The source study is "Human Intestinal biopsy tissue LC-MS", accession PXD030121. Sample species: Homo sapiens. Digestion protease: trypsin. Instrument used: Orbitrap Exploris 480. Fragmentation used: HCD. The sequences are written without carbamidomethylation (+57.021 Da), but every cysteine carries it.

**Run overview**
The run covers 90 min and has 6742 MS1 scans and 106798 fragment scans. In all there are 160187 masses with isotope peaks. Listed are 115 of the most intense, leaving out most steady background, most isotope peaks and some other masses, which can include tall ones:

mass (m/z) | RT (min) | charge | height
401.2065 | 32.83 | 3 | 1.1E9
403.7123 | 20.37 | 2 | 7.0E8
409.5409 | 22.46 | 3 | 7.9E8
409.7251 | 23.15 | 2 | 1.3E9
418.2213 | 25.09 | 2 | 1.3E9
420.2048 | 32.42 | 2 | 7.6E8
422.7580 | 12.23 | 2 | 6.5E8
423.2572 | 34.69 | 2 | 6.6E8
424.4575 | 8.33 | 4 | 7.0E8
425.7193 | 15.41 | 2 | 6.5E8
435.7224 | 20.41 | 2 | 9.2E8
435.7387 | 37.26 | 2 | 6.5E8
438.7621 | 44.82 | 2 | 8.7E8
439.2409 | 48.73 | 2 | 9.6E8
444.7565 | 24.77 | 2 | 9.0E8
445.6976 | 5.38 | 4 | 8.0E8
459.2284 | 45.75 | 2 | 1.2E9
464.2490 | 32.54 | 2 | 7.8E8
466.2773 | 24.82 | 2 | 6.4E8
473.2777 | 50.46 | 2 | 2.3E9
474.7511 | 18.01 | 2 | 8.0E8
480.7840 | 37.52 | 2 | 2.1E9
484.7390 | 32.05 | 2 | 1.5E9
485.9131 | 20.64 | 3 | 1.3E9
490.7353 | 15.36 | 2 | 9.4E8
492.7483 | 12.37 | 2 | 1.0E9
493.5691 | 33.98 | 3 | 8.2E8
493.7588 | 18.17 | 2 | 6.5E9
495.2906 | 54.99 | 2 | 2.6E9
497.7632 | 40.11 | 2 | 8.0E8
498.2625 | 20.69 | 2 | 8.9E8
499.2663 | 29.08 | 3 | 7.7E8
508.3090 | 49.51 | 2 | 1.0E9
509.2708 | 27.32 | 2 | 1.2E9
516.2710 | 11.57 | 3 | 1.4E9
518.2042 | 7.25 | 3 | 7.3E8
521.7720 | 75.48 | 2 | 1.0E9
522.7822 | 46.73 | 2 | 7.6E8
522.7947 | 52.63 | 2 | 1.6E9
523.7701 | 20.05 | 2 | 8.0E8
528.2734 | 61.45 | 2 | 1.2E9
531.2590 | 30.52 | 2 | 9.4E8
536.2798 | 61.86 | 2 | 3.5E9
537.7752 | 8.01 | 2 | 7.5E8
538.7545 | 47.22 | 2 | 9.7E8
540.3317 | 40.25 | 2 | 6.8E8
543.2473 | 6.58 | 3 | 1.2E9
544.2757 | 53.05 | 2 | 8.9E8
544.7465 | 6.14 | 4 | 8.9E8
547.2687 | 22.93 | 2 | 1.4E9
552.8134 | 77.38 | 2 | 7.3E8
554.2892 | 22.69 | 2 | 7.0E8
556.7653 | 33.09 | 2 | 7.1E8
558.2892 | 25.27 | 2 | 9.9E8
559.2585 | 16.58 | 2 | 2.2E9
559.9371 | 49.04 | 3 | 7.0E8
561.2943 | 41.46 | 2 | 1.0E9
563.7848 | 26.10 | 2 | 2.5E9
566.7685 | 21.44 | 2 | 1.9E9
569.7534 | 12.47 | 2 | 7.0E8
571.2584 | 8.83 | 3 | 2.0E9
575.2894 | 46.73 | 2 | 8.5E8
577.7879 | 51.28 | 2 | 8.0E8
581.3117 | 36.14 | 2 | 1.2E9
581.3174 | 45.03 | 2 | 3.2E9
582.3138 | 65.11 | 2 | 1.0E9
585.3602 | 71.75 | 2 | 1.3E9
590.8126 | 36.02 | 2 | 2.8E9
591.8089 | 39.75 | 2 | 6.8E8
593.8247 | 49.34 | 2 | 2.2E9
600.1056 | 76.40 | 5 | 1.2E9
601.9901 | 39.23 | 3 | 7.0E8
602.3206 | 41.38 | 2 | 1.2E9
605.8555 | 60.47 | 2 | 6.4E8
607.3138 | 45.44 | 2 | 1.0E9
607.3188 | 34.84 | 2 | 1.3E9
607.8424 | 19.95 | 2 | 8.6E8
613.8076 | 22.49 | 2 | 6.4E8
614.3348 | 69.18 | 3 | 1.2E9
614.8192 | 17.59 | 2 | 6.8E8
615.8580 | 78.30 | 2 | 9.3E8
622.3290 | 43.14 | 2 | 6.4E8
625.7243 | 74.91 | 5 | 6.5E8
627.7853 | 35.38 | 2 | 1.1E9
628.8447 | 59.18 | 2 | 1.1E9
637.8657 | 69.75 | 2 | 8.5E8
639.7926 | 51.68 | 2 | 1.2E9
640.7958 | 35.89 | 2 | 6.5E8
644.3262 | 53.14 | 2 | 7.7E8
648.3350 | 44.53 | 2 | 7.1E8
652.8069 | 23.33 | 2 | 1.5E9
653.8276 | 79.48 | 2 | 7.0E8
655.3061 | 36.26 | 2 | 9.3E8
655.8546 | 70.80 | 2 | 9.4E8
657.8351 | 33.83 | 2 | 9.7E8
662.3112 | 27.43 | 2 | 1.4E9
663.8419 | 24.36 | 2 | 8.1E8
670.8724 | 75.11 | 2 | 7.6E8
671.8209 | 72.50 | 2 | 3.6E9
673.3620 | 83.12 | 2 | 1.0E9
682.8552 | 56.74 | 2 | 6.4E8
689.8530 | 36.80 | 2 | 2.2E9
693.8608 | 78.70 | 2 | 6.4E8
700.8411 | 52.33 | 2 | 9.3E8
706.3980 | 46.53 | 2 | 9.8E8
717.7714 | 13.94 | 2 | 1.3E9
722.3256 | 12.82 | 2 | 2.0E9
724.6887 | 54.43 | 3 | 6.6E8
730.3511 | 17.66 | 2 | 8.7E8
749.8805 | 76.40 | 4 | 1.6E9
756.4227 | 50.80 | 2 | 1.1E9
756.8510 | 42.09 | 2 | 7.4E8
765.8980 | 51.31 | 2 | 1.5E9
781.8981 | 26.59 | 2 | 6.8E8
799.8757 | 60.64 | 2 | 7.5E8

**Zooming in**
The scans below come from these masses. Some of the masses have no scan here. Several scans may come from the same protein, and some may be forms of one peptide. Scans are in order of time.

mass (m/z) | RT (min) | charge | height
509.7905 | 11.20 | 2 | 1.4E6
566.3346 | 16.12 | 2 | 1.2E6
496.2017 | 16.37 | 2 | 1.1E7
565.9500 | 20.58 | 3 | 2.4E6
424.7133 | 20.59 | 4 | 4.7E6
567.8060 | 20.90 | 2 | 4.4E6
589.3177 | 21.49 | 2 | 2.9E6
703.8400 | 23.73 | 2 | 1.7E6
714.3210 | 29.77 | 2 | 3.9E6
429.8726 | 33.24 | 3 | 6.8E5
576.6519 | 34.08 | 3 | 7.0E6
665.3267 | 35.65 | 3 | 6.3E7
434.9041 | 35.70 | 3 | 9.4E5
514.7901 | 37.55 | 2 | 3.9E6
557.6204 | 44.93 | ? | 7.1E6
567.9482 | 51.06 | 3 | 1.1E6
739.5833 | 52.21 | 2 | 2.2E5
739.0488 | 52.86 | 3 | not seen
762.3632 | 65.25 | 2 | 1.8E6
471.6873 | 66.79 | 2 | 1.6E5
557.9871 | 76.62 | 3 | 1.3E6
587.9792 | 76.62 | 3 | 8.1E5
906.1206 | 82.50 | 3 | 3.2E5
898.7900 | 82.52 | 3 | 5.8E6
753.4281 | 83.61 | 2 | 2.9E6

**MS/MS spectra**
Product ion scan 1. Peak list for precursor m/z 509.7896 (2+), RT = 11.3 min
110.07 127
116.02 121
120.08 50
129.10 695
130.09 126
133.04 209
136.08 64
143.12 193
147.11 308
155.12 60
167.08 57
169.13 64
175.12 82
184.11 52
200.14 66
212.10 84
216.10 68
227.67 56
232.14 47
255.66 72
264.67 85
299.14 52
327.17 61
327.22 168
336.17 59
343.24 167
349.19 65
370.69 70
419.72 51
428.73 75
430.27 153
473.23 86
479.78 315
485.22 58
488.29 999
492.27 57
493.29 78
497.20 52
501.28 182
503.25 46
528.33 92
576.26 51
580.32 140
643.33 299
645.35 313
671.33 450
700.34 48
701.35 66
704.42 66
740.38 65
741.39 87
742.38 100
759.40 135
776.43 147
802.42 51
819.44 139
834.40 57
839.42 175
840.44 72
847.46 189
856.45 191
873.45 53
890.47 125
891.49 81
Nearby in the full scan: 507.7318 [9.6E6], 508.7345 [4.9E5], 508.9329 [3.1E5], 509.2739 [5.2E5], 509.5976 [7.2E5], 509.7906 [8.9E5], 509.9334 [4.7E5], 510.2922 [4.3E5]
What each peak is:
129.10: y1-H2O
130.09: y1-NH3
147.11: y1
200.14: b2
349.19: y3
501.28: precursor-NH3(2+)
802.42: y7-NH3
819.44: y7
873.45: y8-NH3
890.47: y8
Interpretation: KADALK[Carbamyl]AMK - possible
Source protein: THO complex subunit 4 (ALYREF, Q86V81), if the peptide is right

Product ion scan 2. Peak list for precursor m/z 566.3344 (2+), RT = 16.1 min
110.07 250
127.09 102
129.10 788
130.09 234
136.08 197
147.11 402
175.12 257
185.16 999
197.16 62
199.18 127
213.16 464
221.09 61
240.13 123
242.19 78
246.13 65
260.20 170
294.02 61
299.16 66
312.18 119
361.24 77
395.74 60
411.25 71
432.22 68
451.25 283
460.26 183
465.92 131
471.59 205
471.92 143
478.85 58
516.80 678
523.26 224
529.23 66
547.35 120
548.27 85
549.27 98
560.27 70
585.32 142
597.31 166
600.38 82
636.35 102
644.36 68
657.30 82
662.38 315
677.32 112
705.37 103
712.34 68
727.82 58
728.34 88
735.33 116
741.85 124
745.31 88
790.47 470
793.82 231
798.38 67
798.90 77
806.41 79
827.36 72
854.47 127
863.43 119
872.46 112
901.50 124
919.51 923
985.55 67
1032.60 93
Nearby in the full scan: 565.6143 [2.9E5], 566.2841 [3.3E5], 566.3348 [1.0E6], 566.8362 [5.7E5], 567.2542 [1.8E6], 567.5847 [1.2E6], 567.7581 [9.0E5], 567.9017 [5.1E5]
What each peak is:
129.10: y1-H2O
130.09: y1-NH3
147.11: y1
185.16: a2
213.16: b2
242.19: y2-H2O
260.20: y2
361.24: y3
395.74: y7(2+)
451.25: y8-H2O(2+)
460.26: y8(2+)
516.80: y9(2+)
547.35: y5
585.32: b5
644.36: y6-H2O
662.38: y6
790.47: y7
854.47: b8-H2O
872.46: b8
901.50: y8-H2O
919.51: y8
985.55: b9
1032.60: y9
Interpretation: VLEKDSVTLK - confident
Source protein: Low affinity immunoglobulin gamma Fc region receptor III-A (FCGR3A, P08637) (or a close relative)

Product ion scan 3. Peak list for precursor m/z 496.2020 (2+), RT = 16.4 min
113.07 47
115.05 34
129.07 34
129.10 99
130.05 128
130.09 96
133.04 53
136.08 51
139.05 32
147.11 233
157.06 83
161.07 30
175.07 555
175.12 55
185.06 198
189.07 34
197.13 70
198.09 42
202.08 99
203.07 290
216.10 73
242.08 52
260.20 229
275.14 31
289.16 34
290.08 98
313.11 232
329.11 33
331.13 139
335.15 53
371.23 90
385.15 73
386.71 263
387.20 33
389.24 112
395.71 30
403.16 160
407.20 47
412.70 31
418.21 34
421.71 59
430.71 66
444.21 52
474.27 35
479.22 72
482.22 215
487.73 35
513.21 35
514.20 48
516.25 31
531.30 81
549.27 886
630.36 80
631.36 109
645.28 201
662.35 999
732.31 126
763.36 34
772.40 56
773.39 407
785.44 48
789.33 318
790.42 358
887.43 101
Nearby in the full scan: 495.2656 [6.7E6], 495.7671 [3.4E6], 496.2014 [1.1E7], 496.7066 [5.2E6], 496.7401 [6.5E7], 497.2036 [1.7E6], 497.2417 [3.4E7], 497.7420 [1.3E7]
What each peak is:
133.04: immonium C(cam)
136.08: immonium Y
175.07: a2
175.12: y1
185.06: b2-H2O
203.07: b2
242.08: b3-H2O
329.11: b4-H2O
335.15: y2
482.22: y3
645.28: y4
732.31: y5
789.33: y6
Interpretation: DSGSYFCR - confident
Source protein: Low affinity immunoglobulin gamma Fc region receptor III-A (FCGR3A, P08637) (or a close relative)

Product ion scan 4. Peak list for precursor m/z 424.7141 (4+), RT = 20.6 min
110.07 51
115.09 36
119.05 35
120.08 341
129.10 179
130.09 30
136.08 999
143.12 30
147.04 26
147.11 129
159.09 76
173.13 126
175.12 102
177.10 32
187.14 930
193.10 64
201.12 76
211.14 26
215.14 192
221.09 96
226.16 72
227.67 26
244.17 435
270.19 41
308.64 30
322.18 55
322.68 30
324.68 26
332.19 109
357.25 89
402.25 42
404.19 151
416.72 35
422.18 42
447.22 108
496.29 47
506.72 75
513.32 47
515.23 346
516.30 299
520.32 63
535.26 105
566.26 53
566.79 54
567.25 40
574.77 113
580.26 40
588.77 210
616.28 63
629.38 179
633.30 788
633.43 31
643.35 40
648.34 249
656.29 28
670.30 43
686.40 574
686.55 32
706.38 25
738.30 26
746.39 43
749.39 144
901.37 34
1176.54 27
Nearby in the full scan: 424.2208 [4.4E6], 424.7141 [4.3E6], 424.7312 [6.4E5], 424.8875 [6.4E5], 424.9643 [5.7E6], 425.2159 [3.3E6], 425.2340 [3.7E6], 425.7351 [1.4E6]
What each peak is:
110.07: immonium H
120.08: immonium F
129.10: y1-H2O
130.09: y1-NH3
136.08: immonium Y
147.11: y1
226.16: y2-H2O
244.17: y2
357.25: y3
506.72: b8-NH3(2+)
515.23: b8(2+)
520.32: y4
580.26: b9-NH3(2+)
588.77: b9(2+)
670.30: b10(2+)
1176.54: b9
Interpretation: KYFHHNSDFYIPK - probable
Source protein: Low affinity immunoglobulin gamma Fc region receptor III-A (FCGR3A, P08637)

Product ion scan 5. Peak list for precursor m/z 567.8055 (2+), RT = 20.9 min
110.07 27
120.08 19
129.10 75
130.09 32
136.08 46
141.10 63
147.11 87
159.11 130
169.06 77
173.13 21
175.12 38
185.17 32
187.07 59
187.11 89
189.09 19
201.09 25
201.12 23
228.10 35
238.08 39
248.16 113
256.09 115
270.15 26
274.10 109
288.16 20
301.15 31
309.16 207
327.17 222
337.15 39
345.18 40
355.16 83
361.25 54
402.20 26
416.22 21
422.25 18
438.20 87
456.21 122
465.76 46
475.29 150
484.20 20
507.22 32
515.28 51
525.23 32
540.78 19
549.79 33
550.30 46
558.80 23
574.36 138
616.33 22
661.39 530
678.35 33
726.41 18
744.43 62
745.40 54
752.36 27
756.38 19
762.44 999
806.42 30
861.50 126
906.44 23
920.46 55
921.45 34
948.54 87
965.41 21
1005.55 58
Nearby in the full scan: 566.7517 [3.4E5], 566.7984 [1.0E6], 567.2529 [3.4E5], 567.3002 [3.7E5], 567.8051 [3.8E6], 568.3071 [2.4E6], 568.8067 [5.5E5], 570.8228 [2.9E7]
What each peak is:
129.10: y1-H2O
130.09: y1-NH3
147.11: y1
159.11: int SV-CO
169.06: b2-H2O
173.13: int VT-CO
187.07: b2
187.11: int SV
189.09: int TS
201.12: int VT
248.16: y2
256.09: b3-H2O
270.15: int SVT-H2O
274.10: b3
288.16: int SVT
301.15: int SVN
345.18: int GSVT
355.16: b4-H2O
361.25: y3
402.20: int TSVN
422.25: y8-H2O(2+)
456.21: b5-H2O
465.76: y9-H2O(2+)
475.29: y4
558.80: precursor-H2O(2+)
574.36: y5
661.39: y6
744.43: y7-H2O
745.40: y7-NH3
762.44: y7
861.50: y8
948.54: y9
Interpretation: EGSVTSVNLTK - confident
Source protein: Aminoacylase-1 (ACY1, Q03154)

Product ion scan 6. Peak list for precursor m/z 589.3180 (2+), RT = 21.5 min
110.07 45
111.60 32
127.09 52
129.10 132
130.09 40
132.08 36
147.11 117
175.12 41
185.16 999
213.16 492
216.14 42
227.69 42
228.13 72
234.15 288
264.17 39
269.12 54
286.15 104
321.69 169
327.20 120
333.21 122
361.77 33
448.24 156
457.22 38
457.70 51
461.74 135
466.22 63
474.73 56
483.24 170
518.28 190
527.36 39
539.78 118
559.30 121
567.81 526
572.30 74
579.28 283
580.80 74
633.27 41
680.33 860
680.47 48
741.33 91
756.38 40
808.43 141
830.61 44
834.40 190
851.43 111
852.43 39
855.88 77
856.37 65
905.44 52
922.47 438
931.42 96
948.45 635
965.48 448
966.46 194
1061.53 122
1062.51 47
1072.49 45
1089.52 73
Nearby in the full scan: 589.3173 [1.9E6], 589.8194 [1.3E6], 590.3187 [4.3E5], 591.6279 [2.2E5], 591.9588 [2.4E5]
What each peak is:
129.10: y1-H2O
130.09: y1-NH3
147.11: y1
185.16: a2
213.16: b2
216.14: y2-H2O
228.13: int LN
234.15: y2
286.15: int NK[Carbamyl]
327.20: b3
333.21: y3
448.24: y4
474.73: y8-NH3(2+)
483.24: y8(2+)
539.78: y9(2+)
579.28: y5
580.80: precursor-NH3(2+)
680.33: y6
834.40: y7-NH3
851.43: y7
948.45: y8-NH3
965.48: y8
1061.53: y9-NH3
Interpretation: VLNK[Carbamyl]TMDVSK - probable
Source protein: Proteasome subunit alpha type-4 (PSMA4, P25789)

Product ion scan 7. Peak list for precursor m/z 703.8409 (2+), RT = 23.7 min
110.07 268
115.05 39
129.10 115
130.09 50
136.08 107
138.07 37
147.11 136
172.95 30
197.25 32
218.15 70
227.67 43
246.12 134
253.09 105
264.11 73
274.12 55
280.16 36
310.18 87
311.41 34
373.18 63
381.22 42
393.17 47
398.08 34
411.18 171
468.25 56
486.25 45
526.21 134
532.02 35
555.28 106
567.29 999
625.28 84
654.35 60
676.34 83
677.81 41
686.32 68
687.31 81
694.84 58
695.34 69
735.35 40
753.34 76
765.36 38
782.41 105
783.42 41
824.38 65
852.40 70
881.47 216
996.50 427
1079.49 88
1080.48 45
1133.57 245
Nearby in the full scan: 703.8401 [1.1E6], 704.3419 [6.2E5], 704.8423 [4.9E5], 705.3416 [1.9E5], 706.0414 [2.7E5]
What each peak is:
110.07: immonium H
129.10: y1-H2O
130.09: y1-NH3
136.08: immonium Y
147.11: y1
246.12: a2
253.09: int HD
274.12: b2
310.18: y2
381.22: y3
393.17: b3-H2O
411.18: b3
468.25: y4
526.21: b4
555.28: y5
567.29: y10(2+)
625.28: b5
654.35: y6
694.84: precursor-H2O(2+)
695.34: precursor-NH3(2+)
753.34: b6
782.41: y7
852.40: b7
881.47: y8
996.50: y9
1079.49: b10-H2O
1080.48: b10-NH3
1133.57: y10
Interpretation: SWHDVQVSSAYK - confident
Source protein: a variant or close relative of Tumor protein D54 (TPD52L2, O43399)

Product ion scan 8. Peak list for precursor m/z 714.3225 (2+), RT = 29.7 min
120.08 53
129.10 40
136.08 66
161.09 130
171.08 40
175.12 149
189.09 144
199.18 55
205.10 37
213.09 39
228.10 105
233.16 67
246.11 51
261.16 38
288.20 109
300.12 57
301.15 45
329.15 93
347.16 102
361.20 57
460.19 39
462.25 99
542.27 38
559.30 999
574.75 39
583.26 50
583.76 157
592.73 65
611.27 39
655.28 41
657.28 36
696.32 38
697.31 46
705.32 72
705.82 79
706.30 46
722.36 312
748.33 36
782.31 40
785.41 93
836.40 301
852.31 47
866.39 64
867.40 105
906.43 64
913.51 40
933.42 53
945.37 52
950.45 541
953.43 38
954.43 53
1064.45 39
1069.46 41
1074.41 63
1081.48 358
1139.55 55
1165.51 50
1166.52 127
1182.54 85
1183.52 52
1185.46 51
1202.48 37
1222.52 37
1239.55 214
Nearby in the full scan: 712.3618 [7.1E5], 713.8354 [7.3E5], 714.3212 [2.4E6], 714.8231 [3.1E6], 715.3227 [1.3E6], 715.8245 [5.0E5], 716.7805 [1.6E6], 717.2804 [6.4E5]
What each peak is:
136.08: immonium Y
161.09: a2
171.08: b2-H2O
175.12: y1
189.09: b2
228.10: b3-H2O
246.11: b3
329.15: b4-H2O
347.16: b4
361.20: y2
460.19: b5-H2O
462.25: y3
542.27: y4-NH3
559.30: y4
583.26: y9-NH3(2+)
611.27: y10-H2O(2+)
655.28: y11-NH3(2+)
705.32: precursor-H2O(2+)
705.82: precursor-H2O(2+)+i
722.36: y5
836.40: y6
852.31: b8-NH3
933.42: y7-NH3
950.45: y7
1064.45: y8-NH3
1081.48: y8
1165.51: y9-NH3
1182.54: y9
1222.52: y10-NH3
1239.55: y10
Interpretation: TSGTMNNYPTWR - confident
Source protein: [F-actin]-monooxygenase MICAL1 (MICAL1, Q8TDZ2)

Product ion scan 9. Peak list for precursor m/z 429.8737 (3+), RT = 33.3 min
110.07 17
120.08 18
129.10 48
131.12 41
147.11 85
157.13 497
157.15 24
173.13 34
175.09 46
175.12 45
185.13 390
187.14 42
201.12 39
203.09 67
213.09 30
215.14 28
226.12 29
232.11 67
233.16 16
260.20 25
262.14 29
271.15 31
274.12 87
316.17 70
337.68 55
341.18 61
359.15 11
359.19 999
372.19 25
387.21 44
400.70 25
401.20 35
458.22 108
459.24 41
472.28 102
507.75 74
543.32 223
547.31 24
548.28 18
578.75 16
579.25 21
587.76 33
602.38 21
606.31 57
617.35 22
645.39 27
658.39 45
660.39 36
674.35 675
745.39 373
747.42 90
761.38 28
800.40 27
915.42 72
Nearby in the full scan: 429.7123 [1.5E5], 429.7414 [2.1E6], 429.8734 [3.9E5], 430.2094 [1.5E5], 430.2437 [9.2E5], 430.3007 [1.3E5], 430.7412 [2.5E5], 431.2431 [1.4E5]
What each peak is:
110.07: immonium H
120.08: immonium F
175.12: y1
274.12: b2
372.19: y5(2+)
400.70: y6(2+)
458.22: y7(2+)
507.75: y8(2+)
579.25: y9-NH3(2+)
587.76: y9(2+)
606.31: y4
800.40: y6
915.42: y7
Interpretation: LCVN[Deamidated]GHFFHR - probable
Source protein: [F-actin]-monooxygenase MICAL1 (MICAL1, Q8TDZ2)

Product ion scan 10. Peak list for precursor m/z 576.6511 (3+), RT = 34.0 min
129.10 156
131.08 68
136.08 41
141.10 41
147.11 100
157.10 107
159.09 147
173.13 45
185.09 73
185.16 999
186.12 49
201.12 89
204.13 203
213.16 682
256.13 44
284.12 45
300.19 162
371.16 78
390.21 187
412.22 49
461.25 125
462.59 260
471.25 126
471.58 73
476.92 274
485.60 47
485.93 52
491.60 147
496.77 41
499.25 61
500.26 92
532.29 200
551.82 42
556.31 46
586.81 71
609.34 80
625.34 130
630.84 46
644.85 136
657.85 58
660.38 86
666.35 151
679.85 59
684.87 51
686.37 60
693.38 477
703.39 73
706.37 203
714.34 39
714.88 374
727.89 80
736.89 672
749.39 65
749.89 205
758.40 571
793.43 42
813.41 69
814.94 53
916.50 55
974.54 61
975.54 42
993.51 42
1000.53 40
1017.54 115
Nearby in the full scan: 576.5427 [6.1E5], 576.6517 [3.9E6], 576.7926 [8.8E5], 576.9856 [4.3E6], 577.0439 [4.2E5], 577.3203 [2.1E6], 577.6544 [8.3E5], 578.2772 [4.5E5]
What each peak is: no ion series assigned
Interpretation: no peptide assigned

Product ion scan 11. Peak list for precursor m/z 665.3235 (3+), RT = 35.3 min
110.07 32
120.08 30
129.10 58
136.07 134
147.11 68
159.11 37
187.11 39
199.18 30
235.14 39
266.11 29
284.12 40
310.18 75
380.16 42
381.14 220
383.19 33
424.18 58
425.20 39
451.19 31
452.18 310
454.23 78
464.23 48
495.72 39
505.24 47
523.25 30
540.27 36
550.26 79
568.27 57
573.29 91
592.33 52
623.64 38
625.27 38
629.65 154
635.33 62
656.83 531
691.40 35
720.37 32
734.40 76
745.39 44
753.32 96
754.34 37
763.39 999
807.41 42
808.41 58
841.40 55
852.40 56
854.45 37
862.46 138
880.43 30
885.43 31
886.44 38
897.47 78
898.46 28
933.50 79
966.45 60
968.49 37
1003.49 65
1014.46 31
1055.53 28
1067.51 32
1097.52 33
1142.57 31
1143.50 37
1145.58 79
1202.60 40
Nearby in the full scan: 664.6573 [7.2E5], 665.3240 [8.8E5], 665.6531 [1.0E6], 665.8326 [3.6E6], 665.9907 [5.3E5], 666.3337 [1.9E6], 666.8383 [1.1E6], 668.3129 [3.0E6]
What each peak is:
110.07: immonium H
129.10: y1-H2O
136.07: immonium Y
147.11: y1
464.23: y4
625.27: b5
635.33: y5
734.40: y6
753.32: b6
852.40: b7
880.43: y7-NH3
897.47: y7
968.49: y8
1055.53: y9
1097.52: b10
1142.57: y10
Interpretation: SWHDVQVSSAYVK[Carbamyl]TSEK - probable
Source protein: Tumor protein D54 (TPD52L2, O43399)

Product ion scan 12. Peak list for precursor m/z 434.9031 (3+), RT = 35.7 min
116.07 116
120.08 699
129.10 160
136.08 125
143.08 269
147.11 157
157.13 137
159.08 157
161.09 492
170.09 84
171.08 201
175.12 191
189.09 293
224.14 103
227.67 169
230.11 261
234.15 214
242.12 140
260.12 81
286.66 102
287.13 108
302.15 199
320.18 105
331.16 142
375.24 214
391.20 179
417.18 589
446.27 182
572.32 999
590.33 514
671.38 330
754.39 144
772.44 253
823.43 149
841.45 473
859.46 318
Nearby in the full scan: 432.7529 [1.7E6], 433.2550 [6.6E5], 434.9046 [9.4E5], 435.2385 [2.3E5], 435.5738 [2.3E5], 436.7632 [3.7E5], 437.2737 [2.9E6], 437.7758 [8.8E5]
What each peak is:
143.08: int AA
159.08: int SA
161.09: a2
171.08: b2-H2O
175.12: y1
189.09: b2
230.11: int SAA
242.12: b3-H2O
260.12: b3
286.66: y6(2+)
331.16: b4
375.24: y3
446.27: y4
572.32: y6
671.38: y7
772.44: y8
841.45: y9-H2O
859.46: y9
Interpretation: TSAALSTVGS[Dehydrated]AISR - likely or TSAALST[Dehydrated]VGSAISR - unlikely
Source protein: Tumor protein D54 (TPD52L2, O43399)

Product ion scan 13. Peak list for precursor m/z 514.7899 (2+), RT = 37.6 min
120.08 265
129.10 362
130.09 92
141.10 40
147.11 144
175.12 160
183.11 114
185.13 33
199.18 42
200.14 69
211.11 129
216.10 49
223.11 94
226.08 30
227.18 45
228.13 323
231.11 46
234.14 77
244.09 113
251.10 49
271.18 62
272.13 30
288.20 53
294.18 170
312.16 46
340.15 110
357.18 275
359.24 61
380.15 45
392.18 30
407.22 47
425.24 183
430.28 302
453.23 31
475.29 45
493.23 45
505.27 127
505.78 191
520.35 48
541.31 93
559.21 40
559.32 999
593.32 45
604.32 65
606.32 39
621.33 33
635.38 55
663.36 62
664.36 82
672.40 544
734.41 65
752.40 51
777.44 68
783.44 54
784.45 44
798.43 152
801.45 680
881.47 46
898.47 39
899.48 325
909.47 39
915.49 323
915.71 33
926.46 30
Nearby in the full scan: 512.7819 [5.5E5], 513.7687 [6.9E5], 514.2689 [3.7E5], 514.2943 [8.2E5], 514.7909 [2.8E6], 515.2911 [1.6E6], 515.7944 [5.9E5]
What each peak is:
175.12: y1
185.13: int AL
200.14: a2
211.11: b2-NH3
216.10: int NE-CO
226.08: int NE-H2O
228.13: b2
244.09: int NE
271.18: y2-NH3
288.20: y2
340.15: b3-NH3
357.18: b3
359.24: y3
430.28: y4
505.78: precursor-H2O(2+)
541.31: y5-H2O
559.32: y5
672.40: y6
783.44: y7-H2O
801.45: y7
915.49: y8
Interpretation: LNEIEAALR - confident
Source protein: [F-actin]-monooxygenase MICAL1 (MICAL1, Q8TDZ2)
Probably co-isolated: KTYDLLFK/2 at m/z 514.29, with y1 147.11, y2 294.18, y4 520.35, b5 621.33, y5 635.38, b6 734.41, y6 798.43, y7 899.48

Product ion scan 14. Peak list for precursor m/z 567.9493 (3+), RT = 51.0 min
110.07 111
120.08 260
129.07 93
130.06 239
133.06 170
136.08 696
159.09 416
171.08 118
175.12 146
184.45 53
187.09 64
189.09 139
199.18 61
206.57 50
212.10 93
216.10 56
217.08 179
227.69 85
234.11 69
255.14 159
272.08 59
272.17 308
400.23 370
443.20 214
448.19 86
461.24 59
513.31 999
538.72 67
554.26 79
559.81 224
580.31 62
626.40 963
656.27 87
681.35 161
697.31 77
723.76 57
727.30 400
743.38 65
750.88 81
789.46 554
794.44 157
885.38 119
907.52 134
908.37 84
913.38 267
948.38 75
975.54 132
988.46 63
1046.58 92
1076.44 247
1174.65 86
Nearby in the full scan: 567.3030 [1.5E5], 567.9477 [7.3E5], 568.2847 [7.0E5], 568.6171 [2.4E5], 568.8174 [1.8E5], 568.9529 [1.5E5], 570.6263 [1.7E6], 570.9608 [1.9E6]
What each peak is:
110.07: immonium H
136.08: immonium Y
159.09: immonium W
175.12: y1
189.09: a2
217.08: b2
255.14: y2-NH3
272.17: y2
400.23: y3
448.19: b8-H2O(2+)
513.31: y4
538.72: b9(2+)
626.40: y5
656.27: b6
727.30: b7
743.38: y12(2+)
789.46: y6
885.38: a8
913.38: b8
975.54: y7
1046.58: y8
1076.44: b9
Interpretation: TDSSHQAWYLLQPR - confident
Source protein: Ras GTPase-activating protein 2 (RASA2, Q15283)

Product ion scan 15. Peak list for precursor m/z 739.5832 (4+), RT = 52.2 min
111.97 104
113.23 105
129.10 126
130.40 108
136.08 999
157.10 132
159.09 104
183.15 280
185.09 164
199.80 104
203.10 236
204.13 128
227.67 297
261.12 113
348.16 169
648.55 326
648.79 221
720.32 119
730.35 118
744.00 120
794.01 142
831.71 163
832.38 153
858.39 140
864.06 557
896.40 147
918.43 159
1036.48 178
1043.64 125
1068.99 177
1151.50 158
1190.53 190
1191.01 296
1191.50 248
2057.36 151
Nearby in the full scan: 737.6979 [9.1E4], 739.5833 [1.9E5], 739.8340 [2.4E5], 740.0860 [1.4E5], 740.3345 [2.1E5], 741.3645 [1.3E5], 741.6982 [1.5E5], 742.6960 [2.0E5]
What each peak is: no ion series assigned
Interpretation: no peptide assigned

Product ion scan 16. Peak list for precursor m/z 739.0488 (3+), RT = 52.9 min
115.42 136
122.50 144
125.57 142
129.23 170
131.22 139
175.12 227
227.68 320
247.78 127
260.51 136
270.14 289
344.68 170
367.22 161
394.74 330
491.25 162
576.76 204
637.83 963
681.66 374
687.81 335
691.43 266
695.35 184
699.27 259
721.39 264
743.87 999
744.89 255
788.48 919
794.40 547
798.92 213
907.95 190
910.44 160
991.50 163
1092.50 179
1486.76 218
What each peak is:
175.12: y1
270.14: b3-H2O
394.74: y7(2+)
637.83: y11(2+)
691.43: y6
695.35: y12(2+)
743.87: y13(2+)
788.48: y7
794.40: y14(2+)
907.95: y16(2+)
1486.76: y13
Interpretation: LSSLNLTPDPEMEPPPKPPR - probable
Source protein: [F-actin]-monooxygenase MICAL1 (MICAL1, Q8TDZ2)

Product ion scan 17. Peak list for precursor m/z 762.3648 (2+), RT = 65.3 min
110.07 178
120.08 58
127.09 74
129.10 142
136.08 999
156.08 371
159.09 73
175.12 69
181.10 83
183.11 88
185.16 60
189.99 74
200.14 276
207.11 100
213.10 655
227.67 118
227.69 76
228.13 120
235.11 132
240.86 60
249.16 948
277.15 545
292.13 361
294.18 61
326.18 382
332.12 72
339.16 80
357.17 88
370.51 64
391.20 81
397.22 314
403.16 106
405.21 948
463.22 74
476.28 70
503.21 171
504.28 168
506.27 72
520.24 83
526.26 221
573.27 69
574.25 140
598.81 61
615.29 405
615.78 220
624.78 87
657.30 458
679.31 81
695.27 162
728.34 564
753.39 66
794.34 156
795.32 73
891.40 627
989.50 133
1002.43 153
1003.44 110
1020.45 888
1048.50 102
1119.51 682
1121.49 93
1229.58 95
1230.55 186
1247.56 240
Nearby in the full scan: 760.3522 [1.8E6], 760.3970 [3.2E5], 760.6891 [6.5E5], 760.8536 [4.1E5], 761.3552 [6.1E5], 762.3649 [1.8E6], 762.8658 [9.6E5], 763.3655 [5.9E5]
What each peak is:
110.07: immonium H
136.08: immonium Y
156.08: y1
200.14: int QV-CO
207.11: int YA-CO
213.10: y2
228.13: int QV
235.11: int YA
249.16: a2
277.15: b2
292.13: int YQ
326.18: y3
391.20: int YQV
397.22: y4
403.16: int AMEA
405.21: b3
463.22: int VEYA
476.28: a4
504.28: b4
520.24: int YQVE
526.26: y5
615.29: y11-H2O(2+)
615.78: y11-NH3(2+)
657.30: y6
728.34: y7
891.40: y8
1002.43: y9-H2O
1020.45: y9
1119.51: y10
1229.58: y11-H2O
1230.55: y11-NH3
1247.56: y11
Interpretation: LYQVEYAMEAIGH - confident
Source protein: Proteasome subunit alpha type-4 (PSMA4, P25789)

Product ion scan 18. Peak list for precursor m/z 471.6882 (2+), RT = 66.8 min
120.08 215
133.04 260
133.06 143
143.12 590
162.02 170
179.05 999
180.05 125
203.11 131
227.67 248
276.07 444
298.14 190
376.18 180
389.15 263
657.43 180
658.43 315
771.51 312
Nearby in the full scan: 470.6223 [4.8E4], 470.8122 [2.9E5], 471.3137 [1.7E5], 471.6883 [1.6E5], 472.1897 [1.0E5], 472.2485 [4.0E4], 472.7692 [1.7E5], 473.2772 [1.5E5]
What each peak is: no ion series assigned
Interpretation: no reliable match

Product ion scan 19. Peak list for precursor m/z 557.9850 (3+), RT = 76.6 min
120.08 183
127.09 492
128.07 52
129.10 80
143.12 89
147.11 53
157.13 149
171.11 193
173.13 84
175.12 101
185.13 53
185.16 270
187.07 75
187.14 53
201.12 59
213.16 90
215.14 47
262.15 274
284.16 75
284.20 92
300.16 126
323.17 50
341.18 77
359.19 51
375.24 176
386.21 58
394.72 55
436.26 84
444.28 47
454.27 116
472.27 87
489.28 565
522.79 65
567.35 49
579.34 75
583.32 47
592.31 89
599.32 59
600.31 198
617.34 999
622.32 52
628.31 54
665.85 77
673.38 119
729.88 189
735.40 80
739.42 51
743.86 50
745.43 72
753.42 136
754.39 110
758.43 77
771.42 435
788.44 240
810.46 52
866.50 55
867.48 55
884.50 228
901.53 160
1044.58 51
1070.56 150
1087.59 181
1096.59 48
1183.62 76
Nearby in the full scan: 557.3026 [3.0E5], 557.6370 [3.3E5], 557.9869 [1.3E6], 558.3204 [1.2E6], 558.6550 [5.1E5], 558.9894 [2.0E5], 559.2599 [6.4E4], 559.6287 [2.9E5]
What each peak is:
143.12: a2
171.11: b2
173.13: int LS-CO
175.12: y1
187.07: int GE
187.14: int TL-CO
201.12: int LS
215.14: int TL
262.15: y2
284.20: b3
359.19: int GLST
375.24: y3
386.21: y6-NH3(2+)
394.72: y6(2+)
444.28: a5
454.27: b5-H2O
472.27: b5
489.28: y4
567.35: b6-H2O
599.32: y5-H2O
600.31: y5-NH3
617.34: y5
753.42: b8-H2O
771.42: b8
788.44: y6
866.50: b9-H2O
884.50: b9
901.53: y7
1070.56: y9-NH3
1087.59: y9
Interpretation: LGLSTLGELK[Carbamyl]QNLSR - probable
Source protein: Tumor protein D54 (TPD52L2, O43399)

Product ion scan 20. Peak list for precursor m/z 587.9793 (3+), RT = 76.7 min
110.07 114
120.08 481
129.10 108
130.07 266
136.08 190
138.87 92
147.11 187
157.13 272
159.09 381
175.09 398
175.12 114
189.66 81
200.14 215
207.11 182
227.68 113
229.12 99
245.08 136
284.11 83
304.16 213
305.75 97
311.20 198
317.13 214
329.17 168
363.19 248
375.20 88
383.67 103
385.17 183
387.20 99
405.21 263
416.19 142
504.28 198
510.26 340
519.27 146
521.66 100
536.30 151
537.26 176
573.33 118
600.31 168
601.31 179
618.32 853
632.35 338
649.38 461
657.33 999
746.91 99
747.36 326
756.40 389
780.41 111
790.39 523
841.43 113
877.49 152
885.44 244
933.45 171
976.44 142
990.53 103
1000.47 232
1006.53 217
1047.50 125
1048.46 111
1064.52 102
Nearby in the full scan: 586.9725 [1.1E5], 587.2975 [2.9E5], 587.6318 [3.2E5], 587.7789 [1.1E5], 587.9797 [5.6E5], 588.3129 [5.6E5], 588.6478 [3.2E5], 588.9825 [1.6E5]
What each peak is:
110.07: immonium H
120.08: immonium F
129.10: y1-H2O
147.11: y1
200.14: a2
229.12: int LD
245.08: int DE
329.17: y5(2+)
363.19: y3
510.26: y4
519.27: b4-NH3
536.30: b4
618.32: b10-NH3(2+)
632.35: b5-NH3
649.38: b5
657.33: y5
756.40: y6
877.49: b7
885.44: y7
1000.47: y8
1006.53: b8
Interpretation: NIHK[Carbamyl]LLDEVFFSEK - probable
Source protein: Proteasome subunit alpha type-4 (PSMA4, P25789)

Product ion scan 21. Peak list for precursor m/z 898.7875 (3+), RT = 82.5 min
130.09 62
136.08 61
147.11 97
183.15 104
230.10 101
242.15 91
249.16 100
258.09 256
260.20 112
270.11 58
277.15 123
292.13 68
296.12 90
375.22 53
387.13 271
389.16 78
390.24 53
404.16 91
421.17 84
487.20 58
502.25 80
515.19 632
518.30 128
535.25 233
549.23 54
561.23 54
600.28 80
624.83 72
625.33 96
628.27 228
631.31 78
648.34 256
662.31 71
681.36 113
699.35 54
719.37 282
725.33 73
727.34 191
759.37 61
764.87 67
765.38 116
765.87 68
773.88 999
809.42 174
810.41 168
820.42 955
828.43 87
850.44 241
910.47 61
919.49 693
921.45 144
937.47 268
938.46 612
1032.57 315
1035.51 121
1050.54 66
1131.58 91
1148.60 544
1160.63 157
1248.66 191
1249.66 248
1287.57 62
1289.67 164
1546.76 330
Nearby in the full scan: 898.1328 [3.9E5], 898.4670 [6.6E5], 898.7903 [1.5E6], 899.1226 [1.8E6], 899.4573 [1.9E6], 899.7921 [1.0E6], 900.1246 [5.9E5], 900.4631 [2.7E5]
What each peak is:
130.09: y1-NH3
136.08: immonium Y
147.11: y1
242.15: int LQ
249.16: a2
260.20: y2
277.15: b2
292.13: int QY
375.22: y3
387.13: int PCE
390.24: b3
421.17: int YQE
515.19: int PCEQ
535.25: y4
549.23: int QYQE
628.27: int PCEQL
631.31: y5-NH3
648.34: y5
681.36: b5
719.37: y6
725.33: int PIPCEQ
727.34: int PCEQLV
764.87: y13-H2O(2+)
765.38: y13-H2O(2+)+i
773.88: y13(2+)
809.42: b6
820.42: y7
919.49: y8
938.46: b7
1032.57: y9
1035.51: b8
1131.58: b9-NH3
1148.60: b9
1160.63: y10
1289.67: y11
1546.76: y13
Interpretation: YLLQYQEPIPCEQLVTALCDIK - confident
Source protein: Proteasome subunit alpha type-4 (PSMA4, P25789)

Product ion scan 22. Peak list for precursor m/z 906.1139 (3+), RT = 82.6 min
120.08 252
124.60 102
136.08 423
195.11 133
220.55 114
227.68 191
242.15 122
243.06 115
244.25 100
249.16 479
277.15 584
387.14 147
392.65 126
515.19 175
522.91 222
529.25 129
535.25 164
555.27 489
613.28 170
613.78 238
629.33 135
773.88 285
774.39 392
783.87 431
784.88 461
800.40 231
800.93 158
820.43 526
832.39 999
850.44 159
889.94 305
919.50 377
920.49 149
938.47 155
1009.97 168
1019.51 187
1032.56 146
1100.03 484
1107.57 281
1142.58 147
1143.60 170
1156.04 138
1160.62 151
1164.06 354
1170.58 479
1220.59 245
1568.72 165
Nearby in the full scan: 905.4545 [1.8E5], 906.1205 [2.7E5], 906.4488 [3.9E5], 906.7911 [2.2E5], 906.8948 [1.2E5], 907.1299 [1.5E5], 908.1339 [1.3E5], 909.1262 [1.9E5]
What each peak is:
136.08: immonium Y
242.15: int LQ
249.16: a2
277.15: b2
535.25: y4
784.88: y13(2+)
820.43: y7
889.94: y15(2+)
919.50: y8
938.47: b7
1009.97: y17-NH3(2+)
1032.56: y9
1100.03: y18(2+)
1143.60: y10-NH3
1160.62: y10
1164.06: y19(2+)
1220.59: y20(2+)
1568.72: y13
Interpretation: YLLQYQEPIPCEQLVTALCDIK and a sodium ion in place of a proton (+21.982 Da), position not fixed by the fragments - possible
Source protein: Proteasome subunit alpha type-4 (PSMA4, P25789), if the peptide is right

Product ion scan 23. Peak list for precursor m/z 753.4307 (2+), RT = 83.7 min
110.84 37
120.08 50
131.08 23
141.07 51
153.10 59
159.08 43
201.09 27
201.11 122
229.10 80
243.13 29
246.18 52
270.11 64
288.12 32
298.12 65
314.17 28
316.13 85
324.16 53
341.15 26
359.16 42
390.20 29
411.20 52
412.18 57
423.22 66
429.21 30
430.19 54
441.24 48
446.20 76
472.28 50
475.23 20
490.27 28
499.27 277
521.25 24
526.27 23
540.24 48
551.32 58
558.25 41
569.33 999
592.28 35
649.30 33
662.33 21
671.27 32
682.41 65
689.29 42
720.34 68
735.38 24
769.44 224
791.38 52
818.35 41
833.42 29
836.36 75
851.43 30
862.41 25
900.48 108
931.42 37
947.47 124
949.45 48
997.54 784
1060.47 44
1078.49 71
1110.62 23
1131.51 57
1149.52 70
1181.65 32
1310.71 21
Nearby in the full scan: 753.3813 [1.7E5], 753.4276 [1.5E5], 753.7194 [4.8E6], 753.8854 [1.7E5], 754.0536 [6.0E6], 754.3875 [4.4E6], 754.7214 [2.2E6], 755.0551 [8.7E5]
What each peak is: no ion series assigned
Interpretation: no confident match
Seems to contain ions of: GTEAAGAMFLEAIPMSIPPEVK/3 at m/z 753.72, with b2 159.08, y2 246.18, b3 288.12, b4 359.16, b5 430.19, y4 472.28, b7 558.25, y5 569.33, y6 682.41, b8 689.29, y7 769.44, b9 836.36, y8 900.48, b10 949.45, y9 997.54, b11 1078.49, y10 1110.62, b12 1149.52, y12 1310.71

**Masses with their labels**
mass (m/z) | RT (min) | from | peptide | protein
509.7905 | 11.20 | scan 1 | KADALK[Carbamyl]AMK (only a guess) | ALYREF, if the peptide is right
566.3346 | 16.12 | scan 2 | VLEKDSVTLK | FCGR3A (or a close relative)
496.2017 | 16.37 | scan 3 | DSGSYFCR | FCGR3A (or a close relative)
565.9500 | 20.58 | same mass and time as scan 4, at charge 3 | KYFHHNSDFYIPK | FCGR3A
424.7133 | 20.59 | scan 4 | KYFHHNSDFYIPK | FCGR3A
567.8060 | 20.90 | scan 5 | EGSVTSVNLTK | ACY1
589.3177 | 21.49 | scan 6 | VLNK[Carbamyl]TMDVSK | PSMA4
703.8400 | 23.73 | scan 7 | SWHDVQVSSAYK | a variant or close relative of TPD52L2
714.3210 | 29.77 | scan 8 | TSGTMNNYPTWR | MICAL1
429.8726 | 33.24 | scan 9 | LCVN[Deamidated]GHFFHR | MICAL1
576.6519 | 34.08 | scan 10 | unknown | -
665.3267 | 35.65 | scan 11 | SWHDVQVSSAYVK[Carbamyl]TSEK | TPD52L2
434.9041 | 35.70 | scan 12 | TSAALSTVGS[Dehydrated]AISR (site uncertain) | TPD52L2
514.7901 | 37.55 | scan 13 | LNEIEAALR | MICAL1
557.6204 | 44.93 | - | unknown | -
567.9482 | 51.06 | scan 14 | TDSSHQAWYLLQPR | RASA2
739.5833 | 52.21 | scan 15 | unknown | -
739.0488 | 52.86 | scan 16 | LSSLNLTPDPEMEPPPKPPR | MICAL1
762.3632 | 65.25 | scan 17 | LYQVEYAMEAIGH | PSMA4
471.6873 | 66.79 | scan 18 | unknown | -
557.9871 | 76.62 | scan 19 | LGLSTLGELK[Carbamyl]QNLSR | TPD52L2
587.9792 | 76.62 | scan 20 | NIHK[Carbamyl]LLDEVFFSEK | PSMA4
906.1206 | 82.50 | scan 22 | YLLQYQEPIPCEQLVTALCDIK with a sodium ion in place of a proton (+21.982 Da) (unlocalised) (only a guess) | PSMA4, if the peptide is right
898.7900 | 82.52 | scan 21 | YLLQYQEPIPCEQLVTALCDIK | PSMA4
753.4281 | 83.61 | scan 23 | unknown | -

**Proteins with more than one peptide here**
- Scans 2, 3 and 4: 3 peptides of Low affinity immunoglobulin gamma Fc region receptor III-A (FCGR3A, P08637). These scans cover residues 37-46, 149-161 and 166-173 of its 254 residues. 2 of the peptides could also come from a close relative.
- Scans 6, 17, 20 and 21: 4 peptides of Proteasome subunit alpha type-4 (PSMA4, P25789). These scans cover residues 18-30, 51-64, 97-118 and 196-205 of its 261 residues. Scan 22 may belong here too.
- Scans 7, 11, 12 and 19: 4 peptides of Tumor protein D54 (TPD52L2, O43399) or of its close relatives.
- Scans 8, 9, 13 and 16: 4 peptides of [F-actin]-monooxygenase MICAL1 (MICAL1, Q8TDZ2). These scans cover residues 710-719, 816-835, 899-910 and 935-943 of its 1067 residues.